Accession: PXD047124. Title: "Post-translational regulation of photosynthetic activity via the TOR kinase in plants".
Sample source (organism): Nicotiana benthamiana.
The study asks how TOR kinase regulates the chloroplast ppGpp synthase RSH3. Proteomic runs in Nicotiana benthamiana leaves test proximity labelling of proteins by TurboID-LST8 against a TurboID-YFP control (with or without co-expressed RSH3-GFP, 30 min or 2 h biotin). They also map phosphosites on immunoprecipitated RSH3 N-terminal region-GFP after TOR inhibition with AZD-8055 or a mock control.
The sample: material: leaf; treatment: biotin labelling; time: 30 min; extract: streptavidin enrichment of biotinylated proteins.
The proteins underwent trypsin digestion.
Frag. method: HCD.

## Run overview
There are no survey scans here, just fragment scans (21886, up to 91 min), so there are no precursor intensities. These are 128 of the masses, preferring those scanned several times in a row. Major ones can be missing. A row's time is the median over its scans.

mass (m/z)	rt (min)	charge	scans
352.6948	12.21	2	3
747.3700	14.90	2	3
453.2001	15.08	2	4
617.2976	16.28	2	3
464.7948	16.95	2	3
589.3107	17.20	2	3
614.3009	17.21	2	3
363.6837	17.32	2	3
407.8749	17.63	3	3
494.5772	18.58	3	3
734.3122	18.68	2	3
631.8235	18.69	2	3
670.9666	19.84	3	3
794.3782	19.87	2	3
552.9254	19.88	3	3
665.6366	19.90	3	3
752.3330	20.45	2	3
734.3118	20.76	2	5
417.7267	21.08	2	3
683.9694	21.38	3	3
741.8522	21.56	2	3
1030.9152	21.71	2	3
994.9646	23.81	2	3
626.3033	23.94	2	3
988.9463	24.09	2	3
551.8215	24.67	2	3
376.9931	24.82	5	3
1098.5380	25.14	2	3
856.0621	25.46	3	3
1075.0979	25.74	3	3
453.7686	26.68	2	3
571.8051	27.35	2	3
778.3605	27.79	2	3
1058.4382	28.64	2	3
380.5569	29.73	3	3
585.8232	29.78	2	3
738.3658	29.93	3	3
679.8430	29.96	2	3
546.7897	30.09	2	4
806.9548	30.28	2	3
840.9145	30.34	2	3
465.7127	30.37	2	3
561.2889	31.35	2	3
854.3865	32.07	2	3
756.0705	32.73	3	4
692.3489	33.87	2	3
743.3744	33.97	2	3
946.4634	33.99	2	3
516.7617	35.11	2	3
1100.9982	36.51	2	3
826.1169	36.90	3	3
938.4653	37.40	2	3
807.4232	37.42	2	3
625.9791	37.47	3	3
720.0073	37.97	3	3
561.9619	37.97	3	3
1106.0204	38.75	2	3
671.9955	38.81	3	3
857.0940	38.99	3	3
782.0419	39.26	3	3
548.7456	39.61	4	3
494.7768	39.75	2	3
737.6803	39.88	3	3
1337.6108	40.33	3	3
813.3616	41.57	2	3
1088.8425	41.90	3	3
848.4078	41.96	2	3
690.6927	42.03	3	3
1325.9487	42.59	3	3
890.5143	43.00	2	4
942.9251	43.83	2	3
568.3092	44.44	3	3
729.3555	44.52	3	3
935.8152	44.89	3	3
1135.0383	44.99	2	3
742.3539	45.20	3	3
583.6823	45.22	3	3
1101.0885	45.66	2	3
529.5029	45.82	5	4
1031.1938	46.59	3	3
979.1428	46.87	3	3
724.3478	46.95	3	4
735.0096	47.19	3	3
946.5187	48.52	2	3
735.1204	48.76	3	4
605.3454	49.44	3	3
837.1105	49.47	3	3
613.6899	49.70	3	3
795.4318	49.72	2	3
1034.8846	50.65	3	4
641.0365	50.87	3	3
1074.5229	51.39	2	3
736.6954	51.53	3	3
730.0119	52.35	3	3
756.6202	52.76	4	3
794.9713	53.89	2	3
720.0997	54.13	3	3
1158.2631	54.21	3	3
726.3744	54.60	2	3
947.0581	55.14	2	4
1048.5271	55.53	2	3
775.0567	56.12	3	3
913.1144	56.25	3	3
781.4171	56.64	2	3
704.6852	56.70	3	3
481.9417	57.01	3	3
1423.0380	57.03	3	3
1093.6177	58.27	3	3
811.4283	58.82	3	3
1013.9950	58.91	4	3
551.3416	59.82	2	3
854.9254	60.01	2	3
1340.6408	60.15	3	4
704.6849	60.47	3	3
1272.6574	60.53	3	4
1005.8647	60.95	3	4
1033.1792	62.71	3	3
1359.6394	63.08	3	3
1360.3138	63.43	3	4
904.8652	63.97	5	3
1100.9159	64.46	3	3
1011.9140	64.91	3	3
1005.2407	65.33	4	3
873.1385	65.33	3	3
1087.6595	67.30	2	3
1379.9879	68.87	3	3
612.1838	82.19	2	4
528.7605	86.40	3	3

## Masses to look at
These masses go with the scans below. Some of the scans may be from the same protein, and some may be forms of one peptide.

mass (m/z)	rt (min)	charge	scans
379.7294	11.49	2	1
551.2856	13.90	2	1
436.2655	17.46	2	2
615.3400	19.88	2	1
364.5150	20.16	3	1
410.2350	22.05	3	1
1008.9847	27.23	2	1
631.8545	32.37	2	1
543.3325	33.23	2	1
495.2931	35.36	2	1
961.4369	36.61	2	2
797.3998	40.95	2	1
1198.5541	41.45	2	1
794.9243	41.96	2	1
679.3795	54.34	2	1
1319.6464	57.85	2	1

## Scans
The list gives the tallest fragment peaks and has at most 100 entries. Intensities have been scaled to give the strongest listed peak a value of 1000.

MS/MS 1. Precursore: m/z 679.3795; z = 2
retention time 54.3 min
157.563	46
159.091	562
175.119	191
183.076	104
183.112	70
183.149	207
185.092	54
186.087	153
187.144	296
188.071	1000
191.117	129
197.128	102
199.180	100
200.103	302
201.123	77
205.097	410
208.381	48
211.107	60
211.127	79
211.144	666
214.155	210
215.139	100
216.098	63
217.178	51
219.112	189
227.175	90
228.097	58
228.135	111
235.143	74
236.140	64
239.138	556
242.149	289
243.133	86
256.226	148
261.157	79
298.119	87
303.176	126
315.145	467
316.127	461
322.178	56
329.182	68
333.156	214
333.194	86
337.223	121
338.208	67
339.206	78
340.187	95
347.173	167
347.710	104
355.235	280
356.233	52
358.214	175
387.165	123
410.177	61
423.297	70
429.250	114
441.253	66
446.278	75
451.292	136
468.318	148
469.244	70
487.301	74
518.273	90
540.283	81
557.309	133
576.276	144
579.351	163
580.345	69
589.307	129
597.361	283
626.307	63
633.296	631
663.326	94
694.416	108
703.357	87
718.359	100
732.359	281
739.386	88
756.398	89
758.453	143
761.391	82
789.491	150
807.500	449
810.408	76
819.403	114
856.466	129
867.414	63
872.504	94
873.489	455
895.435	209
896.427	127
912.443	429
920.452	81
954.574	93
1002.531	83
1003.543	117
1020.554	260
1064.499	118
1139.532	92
Top hit: QILIEPIFAQW (prob. 99%)
From: Photosystem I P700 chlorophyll a apoprotein A2 (psaB, Q3C1H9, Nicotiana sylvestris)
Peak identities: imm. W at 159.091 | y1 at 205.097 | a2 at 214.155 | b2 at 242.149 | y2-18 at 315.145 | y2-17 at 316.127 | int IEP-18 at 322.178 | y2 at 333.156 | b3-18 at 337.223 | b3-17 at 338.208 | int IEP at 340.187 | int FAQ at 347.173 | b3 at 355.235 | int PIF at 358.214 | y3-17 at 387.165 | int PIFA at 429.250 | b4-17 at 451.292 | b4 at 468.318 | int PIFAQ at 557.309 | b5-18 at 579.351 | b5-17 at 580.345 | b5 at 597.361 | b6 at 694.416 | y6 at 761.391 | b7-18 at 789.491 | b7 at 807.500 | b8 at 954.574 | y8 at 1003.543

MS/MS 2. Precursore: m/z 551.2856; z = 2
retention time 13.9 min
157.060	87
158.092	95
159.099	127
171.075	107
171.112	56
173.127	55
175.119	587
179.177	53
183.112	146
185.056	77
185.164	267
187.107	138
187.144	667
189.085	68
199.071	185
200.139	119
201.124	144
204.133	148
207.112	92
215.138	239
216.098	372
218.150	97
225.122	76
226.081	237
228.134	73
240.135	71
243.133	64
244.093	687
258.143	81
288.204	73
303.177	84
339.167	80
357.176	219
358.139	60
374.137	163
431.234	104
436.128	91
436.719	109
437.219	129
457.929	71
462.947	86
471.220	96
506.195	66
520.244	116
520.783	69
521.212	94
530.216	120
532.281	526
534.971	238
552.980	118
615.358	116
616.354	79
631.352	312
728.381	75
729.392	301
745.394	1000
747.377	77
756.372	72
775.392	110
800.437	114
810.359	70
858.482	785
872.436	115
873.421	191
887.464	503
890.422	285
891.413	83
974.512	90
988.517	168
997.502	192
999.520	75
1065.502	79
Top hit: ENINVQTQR (prob. 98%)
From: dihydrolipoyl dehydrogenase (LOC104223186, A0A1U7VYL2, Nicotiana sylvestris)
Peak identities: y1-17 at 158.092 | y1 at 175.119 | int NI-28 at 200.139 | a2 at 216.098 | b2-18 at 226.081 | int NI at 228.134 | b2 at 244.093 | y2 at 303.177 | b3-18 at 339.167 | b3 at 357.176 | b4 at 471.220 | y4 at 532.281 | y5 at 631.352 | y6 at 745.394 | y7 at 858.482

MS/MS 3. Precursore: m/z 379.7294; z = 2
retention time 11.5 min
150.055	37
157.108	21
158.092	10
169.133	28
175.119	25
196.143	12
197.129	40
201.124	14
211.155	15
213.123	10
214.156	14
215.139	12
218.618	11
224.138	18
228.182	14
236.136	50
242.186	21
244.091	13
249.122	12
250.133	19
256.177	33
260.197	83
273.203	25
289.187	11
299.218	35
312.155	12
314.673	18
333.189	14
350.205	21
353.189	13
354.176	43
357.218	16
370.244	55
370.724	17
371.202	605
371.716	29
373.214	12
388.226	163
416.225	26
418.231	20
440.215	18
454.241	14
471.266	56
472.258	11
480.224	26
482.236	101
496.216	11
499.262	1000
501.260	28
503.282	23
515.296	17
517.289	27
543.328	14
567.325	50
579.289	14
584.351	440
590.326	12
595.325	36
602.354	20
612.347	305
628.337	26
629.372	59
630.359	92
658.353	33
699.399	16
Top hit: RVDAGIK (prob. 98%)
From: Uncharacterized protein LOC104229932 (LOC104229932, A0A1U7WQV5, Nicotiana sylvestris)
Peak identities: a2 at 228.182 | y2-18 at 242.186 | int DAG at 244.091 | b5^2 at 250.133 | b2 at 256.177 | y2 at 260.197 | b3-18 at 353.189 | b3-17 at 354.176 | y4-18 at 370.244 | parent-18^2 at 370.724 | b3 at 371.202 | a5 at 471.266 | b5-17 at 482.236 | b5 at 499.262 | y5 at 503.282 | a6 at 584.351 | b6-17 at 595.325 | y6 at 602.354 | b6 at 612.347

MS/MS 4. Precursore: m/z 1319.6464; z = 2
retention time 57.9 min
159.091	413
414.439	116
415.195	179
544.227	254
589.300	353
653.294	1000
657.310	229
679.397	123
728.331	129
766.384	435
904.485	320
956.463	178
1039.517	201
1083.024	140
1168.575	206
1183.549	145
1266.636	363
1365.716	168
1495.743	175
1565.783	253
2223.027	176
Top hit: DIWPSTEEIAEVVQSSVLPDM(ox)FK as its M+2 isotope (prob. 85%)
From: Aconitate hydratase (LOC107759563, A0A1S3WZQ8, Nicotiana tabacum)
Peak identities: imm. W at 159.091 | b3 at 415.195 | int PSTEE at 544.227 | y5-64 at 589.300 | y5 at 653.294 | int PSTEEI at 657.310 | y6 at 766.384 | y9 at 1039.517 | y11 at 1266.636 | y12 at 1365.716 | y14 at 1565.783

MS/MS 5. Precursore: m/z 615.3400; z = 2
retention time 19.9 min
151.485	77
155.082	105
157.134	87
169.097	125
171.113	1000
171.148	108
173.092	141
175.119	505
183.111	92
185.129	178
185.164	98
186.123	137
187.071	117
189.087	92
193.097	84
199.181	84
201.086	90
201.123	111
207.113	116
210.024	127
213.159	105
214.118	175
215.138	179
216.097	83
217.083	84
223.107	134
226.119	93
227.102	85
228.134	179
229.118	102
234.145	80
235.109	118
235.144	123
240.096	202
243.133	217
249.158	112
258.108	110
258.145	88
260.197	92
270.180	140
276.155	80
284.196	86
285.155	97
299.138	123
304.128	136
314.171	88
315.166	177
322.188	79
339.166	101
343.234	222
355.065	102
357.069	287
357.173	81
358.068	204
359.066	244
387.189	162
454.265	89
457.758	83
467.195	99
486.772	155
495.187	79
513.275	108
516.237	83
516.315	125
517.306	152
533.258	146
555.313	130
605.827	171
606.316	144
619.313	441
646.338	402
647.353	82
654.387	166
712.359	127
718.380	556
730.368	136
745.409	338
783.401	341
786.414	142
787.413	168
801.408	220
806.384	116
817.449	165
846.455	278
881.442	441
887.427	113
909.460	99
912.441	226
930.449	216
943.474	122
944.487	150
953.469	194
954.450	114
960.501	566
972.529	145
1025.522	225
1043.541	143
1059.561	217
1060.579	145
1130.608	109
Top hit: VAVNTVIQEEK (prob. 99%)
From: LOW QUALITY PROTEIN: coatomer subunit beta-1 (LOC107763805, A0AC58T7T1, Nicotiana tabacum)
Peak identities: b2 at 171.113 | y2-18 at 258.145 | b3 at 270.180 | y2 at 276.155 | int AVN at 285.155 | y5-17^2 at 315.166 | y3-18 at 387.189 | y4-17 at 516.237 | y4 at 533.258 | y5 at 646.338 | y6 at 745.409 | y7 at 846.455 | y8-17 at 943.474 | y8 at 960.501 | y9 at 1059.561 | y10 at 1130.608

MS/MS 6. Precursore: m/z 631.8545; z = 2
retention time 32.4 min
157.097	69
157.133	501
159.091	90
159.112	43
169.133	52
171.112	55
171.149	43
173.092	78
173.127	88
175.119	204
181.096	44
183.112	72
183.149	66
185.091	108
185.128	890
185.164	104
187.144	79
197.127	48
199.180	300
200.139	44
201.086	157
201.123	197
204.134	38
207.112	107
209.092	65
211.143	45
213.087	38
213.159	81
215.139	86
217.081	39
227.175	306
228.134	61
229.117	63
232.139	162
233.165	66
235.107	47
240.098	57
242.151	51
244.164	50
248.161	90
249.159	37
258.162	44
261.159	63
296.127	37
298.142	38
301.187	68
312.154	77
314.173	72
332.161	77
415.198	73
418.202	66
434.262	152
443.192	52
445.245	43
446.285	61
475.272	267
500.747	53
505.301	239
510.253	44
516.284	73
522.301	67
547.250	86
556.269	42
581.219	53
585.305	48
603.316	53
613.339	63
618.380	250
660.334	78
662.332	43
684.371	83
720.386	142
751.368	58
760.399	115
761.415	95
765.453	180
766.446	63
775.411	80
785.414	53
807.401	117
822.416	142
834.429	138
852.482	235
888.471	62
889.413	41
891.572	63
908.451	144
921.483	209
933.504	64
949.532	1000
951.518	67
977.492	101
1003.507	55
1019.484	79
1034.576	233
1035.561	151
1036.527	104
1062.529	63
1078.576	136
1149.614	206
Top hit: IAEPSFLASVTK (prob. 99%)
From: acetylornithine transaminase (LOC104246380, A0A1U7Y8P3, Nicotiana sylvestris)
Peak identities: a2 at 157.133 | b2 at 185.128 | y2 at 248.161 | int AEP at 298.142 | y6-17^2 at 301.187 | b3 at 314.173 | int PSF at 332.161 | y4 at 434.262 | int PSFL at 445.245 | y9^2 at 475.272 | y5 at 505.301 | int PSFLA at 516.284 | int PSFLAS at 603.316 | y6 at 618.380 | y7 at 765.453 | y8 at 852.482 | y9 at 949.532 | y10 at 1078.576 | y11 at 1149.614

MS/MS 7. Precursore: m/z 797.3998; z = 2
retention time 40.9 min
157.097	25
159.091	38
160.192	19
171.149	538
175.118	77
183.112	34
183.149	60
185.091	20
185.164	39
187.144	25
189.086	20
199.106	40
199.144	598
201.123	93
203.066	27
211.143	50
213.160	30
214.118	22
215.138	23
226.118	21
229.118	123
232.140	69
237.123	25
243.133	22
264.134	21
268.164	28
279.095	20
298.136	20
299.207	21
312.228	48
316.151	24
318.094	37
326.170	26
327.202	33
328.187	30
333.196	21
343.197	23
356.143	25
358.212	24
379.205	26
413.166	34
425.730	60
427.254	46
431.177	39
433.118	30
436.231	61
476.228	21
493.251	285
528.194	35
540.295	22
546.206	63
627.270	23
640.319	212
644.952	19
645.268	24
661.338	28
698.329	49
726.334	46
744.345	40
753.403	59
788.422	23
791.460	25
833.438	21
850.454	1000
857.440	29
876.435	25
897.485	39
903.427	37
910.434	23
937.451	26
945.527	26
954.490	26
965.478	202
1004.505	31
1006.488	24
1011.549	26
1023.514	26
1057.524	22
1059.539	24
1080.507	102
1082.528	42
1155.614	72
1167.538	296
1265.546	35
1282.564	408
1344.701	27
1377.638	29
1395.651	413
Top hit: VVLDSDDPLFGGFGR (prob. 99%)
From: 1,4-alpha-glucan branching enzyme (LOC104242868, A0A1U7XZG9, Nicotiana sylvestris)
Peak identities: a2 at 171.149 | y1 at 175.118 | int PL-28 at 183.149 | int VL-28 at 185.164 | b2 at 199.144 | int LD-28 at 201.123 | int DS at 203.066 | int PL at 211.143 | int VL at 213.160 | int LD at 229.118 | y2 at 232.140 | b3 at 312.228 | int LDS at 316.151 | int DSD at 318.094 | int DPL at 326.170 | int VLD at 328.187 | int PLF at 358.212 | y3 at 379.205 | y8^2 at 425.730 | b4 at 427.254 | int LDSD at 431.177 | int DSDD at 433.118 | y4 at 436.231 | y5-17 at 476.228 | y5 at 493.251 | y6 at 640.319 | y13^2 at 698.329 | b7-18 at 726.334 | b7 at 744.345 | y7 at 753.403 | y8 at 850.454 | y9 at 965.478 | y10 at 1080.507 | y11 at 1167.538 | y12-17 at 1265.546 | y12 at 1282.564 | y13-18 at 1377.638 | y13 at 1395.651

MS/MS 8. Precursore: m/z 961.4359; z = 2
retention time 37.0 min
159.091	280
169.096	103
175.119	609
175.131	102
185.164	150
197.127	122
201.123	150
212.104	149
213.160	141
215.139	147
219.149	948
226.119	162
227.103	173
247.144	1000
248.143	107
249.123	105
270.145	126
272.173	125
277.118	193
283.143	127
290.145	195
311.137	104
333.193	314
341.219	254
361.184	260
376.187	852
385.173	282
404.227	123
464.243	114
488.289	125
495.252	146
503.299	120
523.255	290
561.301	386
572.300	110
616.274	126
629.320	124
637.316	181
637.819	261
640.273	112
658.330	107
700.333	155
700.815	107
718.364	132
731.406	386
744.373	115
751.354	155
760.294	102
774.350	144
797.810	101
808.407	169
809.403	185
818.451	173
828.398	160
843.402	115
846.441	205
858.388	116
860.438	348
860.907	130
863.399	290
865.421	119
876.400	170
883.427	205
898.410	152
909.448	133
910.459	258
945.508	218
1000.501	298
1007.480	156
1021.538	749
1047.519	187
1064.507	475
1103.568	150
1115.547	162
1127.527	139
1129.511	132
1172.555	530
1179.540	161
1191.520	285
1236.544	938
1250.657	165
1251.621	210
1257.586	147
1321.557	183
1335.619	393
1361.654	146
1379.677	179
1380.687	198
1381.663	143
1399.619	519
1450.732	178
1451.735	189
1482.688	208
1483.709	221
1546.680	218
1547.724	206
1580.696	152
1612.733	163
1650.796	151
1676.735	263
Top hit: FVEFYGDGM(ox)EGLSLADR (prob. 99%)
From: Aconitate hydratase (LOC107759563, A0A1S3WZQ8, Nicotiana tabacum)
Peak identities: y1 at 175.119 | a2 at 219.149 | b2 at 247.144 | y2 at 290.145 | y3 at 361.184 | b3 at 376.187 | b4 at 523.255 | y5 at 561.301 | y7 at 731.406 | y8 at 860.438 | y10-64 at 1000.501 | y9 at 1007.480 | y10 at 1064.507 | y12-64 at 1172.555 | y11 at 1179.540 | y12 at 1236.544 | y13-64 at 1335.619 | y13 at 1399.619 | y14-64 at 1482.688 | y14 at 1546.680
Likely co-fragmented peptide: GTTVLAEFSAVTGNTGAVAR (2+, m/z 961.50): y9 at 846.441 | y10 at 945.508 | y13 at 1250.657 | y15 at 1450.732

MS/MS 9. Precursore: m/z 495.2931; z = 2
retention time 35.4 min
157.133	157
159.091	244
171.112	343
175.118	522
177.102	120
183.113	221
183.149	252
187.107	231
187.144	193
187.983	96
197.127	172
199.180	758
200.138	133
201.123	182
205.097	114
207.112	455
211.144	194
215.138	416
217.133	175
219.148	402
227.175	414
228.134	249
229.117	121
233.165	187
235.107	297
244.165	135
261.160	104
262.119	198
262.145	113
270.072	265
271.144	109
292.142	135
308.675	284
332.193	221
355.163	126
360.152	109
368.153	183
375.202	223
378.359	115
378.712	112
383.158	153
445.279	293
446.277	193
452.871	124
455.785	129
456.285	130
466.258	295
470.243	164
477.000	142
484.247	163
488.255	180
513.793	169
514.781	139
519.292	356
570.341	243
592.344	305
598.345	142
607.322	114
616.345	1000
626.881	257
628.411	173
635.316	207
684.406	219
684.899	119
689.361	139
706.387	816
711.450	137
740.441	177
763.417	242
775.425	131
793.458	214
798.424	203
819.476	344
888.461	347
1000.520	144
Top hit: GLINFLNAK (prob. 99%)
From: Probable mitochondrial chaperone bcs1 (LOC104244349, A0A1U7Y808, Nicotiana sylvestris)
Peak identities: b2 at 171.112 | y2-18 at 200.138 | y2-17 at 201.123 | y3 at 332.193 | y4 at 445.279 | y5 at 592.344 | y6-17 at 689.361 | y6 at 706.387 | y7 at 819.476

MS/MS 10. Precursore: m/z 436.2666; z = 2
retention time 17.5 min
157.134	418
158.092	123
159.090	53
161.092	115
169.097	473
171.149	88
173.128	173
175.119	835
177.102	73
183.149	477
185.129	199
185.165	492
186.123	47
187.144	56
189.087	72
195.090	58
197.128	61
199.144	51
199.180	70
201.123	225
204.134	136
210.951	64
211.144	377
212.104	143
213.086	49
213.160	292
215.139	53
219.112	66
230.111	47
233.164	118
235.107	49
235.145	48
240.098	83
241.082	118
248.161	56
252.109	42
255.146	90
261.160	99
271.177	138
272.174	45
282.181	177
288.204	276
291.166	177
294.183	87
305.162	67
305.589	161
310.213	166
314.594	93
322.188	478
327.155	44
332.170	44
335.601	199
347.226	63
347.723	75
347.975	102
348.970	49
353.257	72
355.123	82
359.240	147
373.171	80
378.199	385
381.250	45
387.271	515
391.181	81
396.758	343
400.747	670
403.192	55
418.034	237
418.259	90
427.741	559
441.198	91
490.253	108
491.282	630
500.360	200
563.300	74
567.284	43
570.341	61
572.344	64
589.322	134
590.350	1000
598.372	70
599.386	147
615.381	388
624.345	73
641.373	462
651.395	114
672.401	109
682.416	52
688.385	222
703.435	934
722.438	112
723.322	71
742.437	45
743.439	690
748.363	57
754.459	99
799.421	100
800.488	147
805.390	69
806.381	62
Top hit: APLVLSSGK (prob. 99%)
From: acetylornithine transaminase (LOC104246380, A0A1U7Y8P3, Nicotiana sylvestris)
Peak identities: b2 at 169.097 | y2-18 at 186.123 | y2 at 204.134 | b3 at 282.181 | y3 at 291.166 | int PLV at 310.213 | a4 at 353.257 | y4 at 378.199 | b4 at 381.250 | y8^2 at 400.747 | y5 at 491.282 | y6-18 at 572.344 | y6 at 590.350 | y7 at 703.435 | y8 at 800.488

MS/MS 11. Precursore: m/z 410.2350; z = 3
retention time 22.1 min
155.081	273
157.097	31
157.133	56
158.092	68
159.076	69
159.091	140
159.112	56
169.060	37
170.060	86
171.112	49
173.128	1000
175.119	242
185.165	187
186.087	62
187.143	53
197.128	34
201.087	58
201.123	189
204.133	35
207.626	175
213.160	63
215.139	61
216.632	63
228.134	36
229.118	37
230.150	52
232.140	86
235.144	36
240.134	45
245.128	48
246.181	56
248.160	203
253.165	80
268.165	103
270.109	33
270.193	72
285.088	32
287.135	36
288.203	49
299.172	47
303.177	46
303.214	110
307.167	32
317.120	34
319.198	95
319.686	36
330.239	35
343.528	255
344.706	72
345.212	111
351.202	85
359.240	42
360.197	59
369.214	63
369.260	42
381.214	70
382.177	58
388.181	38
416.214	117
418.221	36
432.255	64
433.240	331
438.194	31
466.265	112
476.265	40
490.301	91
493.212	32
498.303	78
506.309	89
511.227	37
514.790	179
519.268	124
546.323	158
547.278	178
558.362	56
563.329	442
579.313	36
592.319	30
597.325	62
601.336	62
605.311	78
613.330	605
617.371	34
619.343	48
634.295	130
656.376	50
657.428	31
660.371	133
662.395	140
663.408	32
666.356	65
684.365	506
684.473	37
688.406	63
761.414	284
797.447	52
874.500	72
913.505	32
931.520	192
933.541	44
Top hit: SLPGLTIDEKR (prob. 65%) or SLPGITIDEKR (prob. 30%)
From: Dihydrolipoyl dehydrogenase (LOC104240233, A0A1U7XQY7, Nicotiana sylvestris)
Peak identities (first sequence): y1-17 at 158.092 | a2 at 173.128 | y1 at 175.119 | b2 at 201.123 | y3-18^2 at 207.626 | y3^2 at 216.632 | int LPG at 268.165 | y2 at 303.214 | y9^3 at 343.528 | int PGLT at 369.214 | y6^2 at 381.214 | y3 at 432.255 | y8^2 at 466.265 | y9^2 at 514.790 | y4 at 547.278 | int PGLTID at 597.325 | y5 at 660.371 | y6 at 761.414 | b8 at 797.447 | y7 at 874.500 | y8-18 at 913.505 | y8 at 931.520

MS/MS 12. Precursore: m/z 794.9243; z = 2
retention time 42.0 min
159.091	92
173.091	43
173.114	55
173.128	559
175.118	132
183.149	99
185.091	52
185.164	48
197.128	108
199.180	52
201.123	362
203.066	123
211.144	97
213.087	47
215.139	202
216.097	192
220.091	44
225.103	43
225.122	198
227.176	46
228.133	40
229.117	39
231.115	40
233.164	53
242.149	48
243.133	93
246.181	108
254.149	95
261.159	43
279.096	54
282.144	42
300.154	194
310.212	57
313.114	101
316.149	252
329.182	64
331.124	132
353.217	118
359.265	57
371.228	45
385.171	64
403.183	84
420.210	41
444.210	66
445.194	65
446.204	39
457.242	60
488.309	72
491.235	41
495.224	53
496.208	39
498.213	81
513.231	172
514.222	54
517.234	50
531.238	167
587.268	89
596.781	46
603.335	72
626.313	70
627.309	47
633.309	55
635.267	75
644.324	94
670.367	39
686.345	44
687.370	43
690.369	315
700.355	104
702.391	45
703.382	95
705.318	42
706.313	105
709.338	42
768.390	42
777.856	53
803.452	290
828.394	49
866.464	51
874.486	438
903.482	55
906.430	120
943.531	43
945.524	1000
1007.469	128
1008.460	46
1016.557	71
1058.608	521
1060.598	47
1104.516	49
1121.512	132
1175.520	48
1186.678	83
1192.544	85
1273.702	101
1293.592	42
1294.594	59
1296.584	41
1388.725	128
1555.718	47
Top hit: SLDSQIAALSDEIVK (prob. 99%)
From: Uncharacterized protein LOC104221959 (LOC104221959, A0A1U7VU59, Nicotiana sylvestris)
Peak identities: a2 at 173.128 | b2 at 201.123 | int DS at 203.066 | int EI-28 at 215.139 | int SQ at 216.097 | int EI-18 at 225.122 | int LD at 229.117 | int QI at 242.149 | int EI at 243.133 | y2 at 246.181 | int DSQ-18 at 313.114 | b3 at 316.149 | int SQI at 329.182 | int DSQ at 331.124 | y3 at 359.265 | b4-18 at 385.171 | b4 at 403.183 | int LDSQ at 444.210 | int LSDE at 445.194 | y4 at 488.309 | b5-18 at 513.231 | b5 at 531.238 | y5 at 603.335 | b6-18 at 626.313 | b6 at 644.324 | y13-17^2 at 686.345 | y6 at 690.369 | b8-18 at 768.390 | y7 at 803.452 | y8 at 874.486 | y9 at 945.524 | y10 at 1058.608 | y11 at 1186.678 | y12 at 1273.702 | y13 at 1388.725

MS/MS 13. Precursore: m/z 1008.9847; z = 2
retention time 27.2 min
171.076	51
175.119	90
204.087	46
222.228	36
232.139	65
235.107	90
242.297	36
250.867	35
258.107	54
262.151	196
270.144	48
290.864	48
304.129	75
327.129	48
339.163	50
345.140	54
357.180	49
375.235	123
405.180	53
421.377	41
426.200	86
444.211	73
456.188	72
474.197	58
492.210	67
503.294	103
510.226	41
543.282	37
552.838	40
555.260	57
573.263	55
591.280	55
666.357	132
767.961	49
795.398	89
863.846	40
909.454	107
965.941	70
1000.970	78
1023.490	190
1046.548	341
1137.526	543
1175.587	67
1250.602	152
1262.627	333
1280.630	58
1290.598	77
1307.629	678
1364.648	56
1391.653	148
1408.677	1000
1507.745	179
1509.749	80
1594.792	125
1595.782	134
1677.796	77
Top hit: FSSTSVTGLNNNEYQISR (prob. 99%)
From: Methyltransferase (LOC104213731, A0A1U7V5B8, Nicotiana sylvestris)
Peak identities: y1 at 175.119 | b2 at 235.107 | y2 at 262.151 | b3-18 at 304.129 | y3 at 375.235 | b4-18 at 405.180 | b5-18 at 492.210 | y4 at 503.294 | b5 at 510.226 | b6-18 at 591.280 | y5 at 666.357 | y6 at 795.398 | y7 at 909.454 | y8 at 1023.490 | y9 at 1137.526 | y10 at 1250.602 | y11-17 at 1290.598 | y11 at 1307.629 | y12-17 at 1391.653 | y12 at 1408.677 | y13 at 1507.745 | y14 at 1594.792 | y14 iso1 at 1595.782 | y15-18 at 1677.796

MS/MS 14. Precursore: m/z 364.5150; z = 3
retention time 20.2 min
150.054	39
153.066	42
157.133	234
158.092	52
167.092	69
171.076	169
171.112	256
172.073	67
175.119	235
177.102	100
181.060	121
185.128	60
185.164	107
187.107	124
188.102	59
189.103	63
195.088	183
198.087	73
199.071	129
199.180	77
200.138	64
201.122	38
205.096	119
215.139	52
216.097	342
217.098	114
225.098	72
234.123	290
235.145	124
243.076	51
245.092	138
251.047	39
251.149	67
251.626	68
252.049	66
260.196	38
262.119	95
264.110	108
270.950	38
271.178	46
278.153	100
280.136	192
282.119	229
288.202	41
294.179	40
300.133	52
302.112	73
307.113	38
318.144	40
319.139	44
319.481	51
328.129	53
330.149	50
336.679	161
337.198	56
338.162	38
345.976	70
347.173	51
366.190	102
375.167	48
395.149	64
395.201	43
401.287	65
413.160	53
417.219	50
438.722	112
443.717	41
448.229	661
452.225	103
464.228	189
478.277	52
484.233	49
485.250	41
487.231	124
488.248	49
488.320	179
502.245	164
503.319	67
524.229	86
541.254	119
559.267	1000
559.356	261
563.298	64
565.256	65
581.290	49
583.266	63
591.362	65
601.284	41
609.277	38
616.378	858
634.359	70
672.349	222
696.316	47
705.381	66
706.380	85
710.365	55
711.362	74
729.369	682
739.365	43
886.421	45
Top hit: TNFGIGHSMK (prob. 99%)
From: Photosystem I P700 chlorophyll a apoprotein A2 (psaB, Q3C1H9, Nicotiana sylvestris)
Peak identities: a2 at 188.102 | b2-18 at 198.087 | b2-17 at 199.071 | b2 at 216.097 | y4^2 at 251.626 | int GHS-18 at 264.110 | y2 at 278.153 | y5^2 at 280.136 | int GHS at 282.119 | int NFG at 319.139 | y6^2 at 336.679 | y3-18 at 347.173 | int IGHS at 395.201 | int GHSM at 413.160 | y8^2 at 438.722 | y4-18 at 484.233 | y9-17^2 at 487.231 | y4 at 502.245 | y5-18 at 541.254 | y5 at 559.267 | y6 at 672.349 | y7-18 at 711.362 | y7 at 729.369

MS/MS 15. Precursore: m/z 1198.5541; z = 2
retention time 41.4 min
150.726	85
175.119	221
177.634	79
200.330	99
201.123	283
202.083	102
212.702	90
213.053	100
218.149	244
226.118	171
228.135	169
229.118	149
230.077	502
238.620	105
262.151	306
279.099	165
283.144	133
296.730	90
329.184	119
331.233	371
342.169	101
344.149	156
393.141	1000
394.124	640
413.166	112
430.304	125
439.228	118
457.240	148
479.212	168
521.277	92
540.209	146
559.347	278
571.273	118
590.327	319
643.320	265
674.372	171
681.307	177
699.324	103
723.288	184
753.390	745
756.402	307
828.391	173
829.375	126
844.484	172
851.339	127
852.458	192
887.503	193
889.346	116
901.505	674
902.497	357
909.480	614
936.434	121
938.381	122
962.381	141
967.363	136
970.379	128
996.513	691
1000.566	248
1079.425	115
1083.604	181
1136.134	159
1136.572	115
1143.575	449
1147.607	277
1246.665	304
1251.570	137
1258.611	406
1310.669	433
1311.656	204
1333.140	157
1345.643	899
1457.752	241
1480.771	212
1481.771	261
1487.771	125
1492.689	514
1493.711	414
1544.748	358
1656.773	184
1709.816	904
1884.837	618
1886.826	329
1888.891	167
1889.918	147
Top hit: YDDLSEQSFYM(ox)VGGIDEVIAK as its M+1 isotope (prob. 99%)
From: ATP synthase subunit beta (LOC104222954, A0A1U7W1V5, Nicotiana sylvestris)
Peak identities: y2-17 at 201.123 | y2 at 218.149 | int GGI at 228.135 | b2 at 279.099 | y3 at 331.233 | int DDL at 344.149 | b3 at 394.124 | y4 at 430.304 | y5 at 559.347 | y6 at 674.372 | b6 at 723.288 | y15-17^2 at 828.391 | y8 at 844.484 | b7 at 851.339 | y9 at 901.505 | y17-17^2 at 936.434 | b8 at 938.381 | y10 at 1000.566 | y11-64 at 1083.604 | y11 at 1147.607 | y12-64 at 1246.665 | y12 at 1310.669 | y13 at 1457.752 | y14-64 at 1480.771 | y14-64 iso1 at 1481.771 | y14 at 1544.748 | y17 at 1888.891

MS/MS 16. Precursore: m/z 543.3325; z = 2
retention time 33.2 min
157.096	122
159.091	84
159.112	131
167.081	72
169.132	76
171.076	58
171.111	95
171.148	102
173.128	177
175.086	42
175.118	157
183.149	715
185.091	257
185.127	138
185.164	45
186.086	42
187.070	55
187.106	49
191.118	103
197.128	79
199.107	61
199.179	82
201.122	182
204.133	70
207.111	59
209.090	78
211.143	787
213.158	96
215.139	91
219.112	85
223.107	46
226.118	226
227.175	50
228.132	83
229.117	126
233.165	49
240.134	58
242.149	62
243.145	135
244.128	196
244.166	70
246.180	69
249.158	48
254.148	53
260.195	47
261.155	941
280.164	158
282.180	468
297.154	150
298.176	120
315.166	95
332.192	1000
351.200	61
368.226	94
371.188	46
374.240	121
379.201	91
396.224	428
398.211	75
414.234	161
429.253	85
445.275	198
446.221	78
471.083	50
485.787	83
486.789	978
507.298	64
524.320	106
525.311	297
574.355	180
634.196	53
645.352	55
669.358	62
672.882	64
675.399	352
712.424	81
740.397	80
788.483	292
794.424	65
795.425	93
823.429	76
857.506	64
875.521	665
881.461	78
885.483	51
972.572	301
Top hit: IPSITSLINK (prob. 99%)
From: Dynamin-related protein 1E-like (LOC104245072, A0A1U7YAG0, Nicotiana sylvestris)
Peak identities: int PS-28 at 157.096 | int PS-18 at 167.081 | int SI-28 at 173.128 | a2 at 183.149 | int PS at 185.091 | int IT-18 at 197.128 | int LI-28 at 199.179 | int SI at 201.122 | b2 at 211.143 | int IT at 215.139 | int LI at 227.175 | int IN at 228.132 | y2-18 at 243.145 | y2-17 at 244.128 | y2 at 261.155 | b3-18 at 280.164 | b3 at 298.176 | y3 at 374.240 | y9^2 at 486.789 | y5 at 574.355 | y6 at 675.399 | b7 at 712.424 | y7 at 788.483 | y8-18 at 857.506 | y8 at 875.521 | y9 at 972.572

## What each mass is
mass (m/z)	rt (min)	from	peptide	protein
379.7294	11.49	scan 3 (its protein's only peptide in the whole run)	RVDAGIK	Uncharacterized protein LOC104229932 (A0A1U7WQV5) (rests on one peptide)
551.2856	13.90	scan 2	ENINVQTQR	dihydrolipoyl dehydrogenase (A0A1U7VYL2)
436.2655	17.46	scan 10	APLVLSSGK	acetylornithine transaminase (A0A1U7Y8P3)
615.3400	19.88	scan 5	VAVNTVIQEEK	LOW QUALITY PROTEIN: coatomer subunit beta-1 (A0AC58T7T1)
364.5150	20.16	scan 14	TNFGIGHSMK	psaB
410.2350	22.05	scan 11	SLPGLTIDEKR (I or L uncertain)	Dihydrolipoyl dehydrogenase (A0A1U7XQY7)
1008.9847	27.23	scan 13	FSSTSVTGLNNNEYQISR	Methyltransferase (A0A1U7V5B8)
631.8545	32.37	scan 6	IAEPSFLASVTK	acetylornithine transaminase (A0A1U7Y8P3)
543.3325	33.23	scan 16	IPSITSLINK	Dynamin-related protein 1E-like (A0A1U7YAG0)
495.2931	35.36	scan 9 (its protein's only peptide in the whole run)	GLINFLNAK	Probable mitochondrial chaperone bcs1 (A0A1U7Y808) (rests on one peptide)
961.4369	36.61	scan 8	FVEFYGDGM(ox)EGLSLADR	Aconitate hydratase (A0A1S3WZQ8)
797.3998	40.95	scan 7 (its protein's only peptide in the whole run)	VVLDSDDPLFGGFGR	1,4-alpha-glucan branching enzyme (A0A1U7XZG9) (rests on one peptide)
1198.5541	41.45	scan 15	YDDLSEQSFYM(ox)VGGIDEVIAK as its M+1 isotope	ATP synthase subunit beta (A0A1U7W1V5)
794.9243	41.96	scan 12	SLDSQIAALSDEIVK	Uncharacterized protein LOC104221959 (A0A1U7VU59)
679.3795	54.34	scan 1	QILIEPIFAQW	psaB
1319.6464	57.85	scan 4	DIWPSTEEIAEVVQSSVLPDM(ox)FK as its M+2 isotope	Aconitate hydratase (A0A1S3WZQ8)

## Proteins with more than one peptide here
- Scans 1 and 14: 2 peptides of Photosystem I P700 chlorophyll a apoprotein A2 (psaB, Q3C1H9, Nicotiana sylvestris). These scans cover residues 293-302 and 452-462 of its 734 residues.
- Scans 4 and 8: 2 peptides of Aconitate hydratase (LOC107759563, A0A1S3WZQ8, Nicotiana tabacum). These scans cover residues 380-396 and 691-713 of its 997 residues.
- Scans 6 and 10: 2 peptides of acetylornithine transaminase (LOC104246380, A0A1U7Y8P3, Nicotiana sylvestris). These scans cover residues 79-87 and 361-372 of its 465 residues.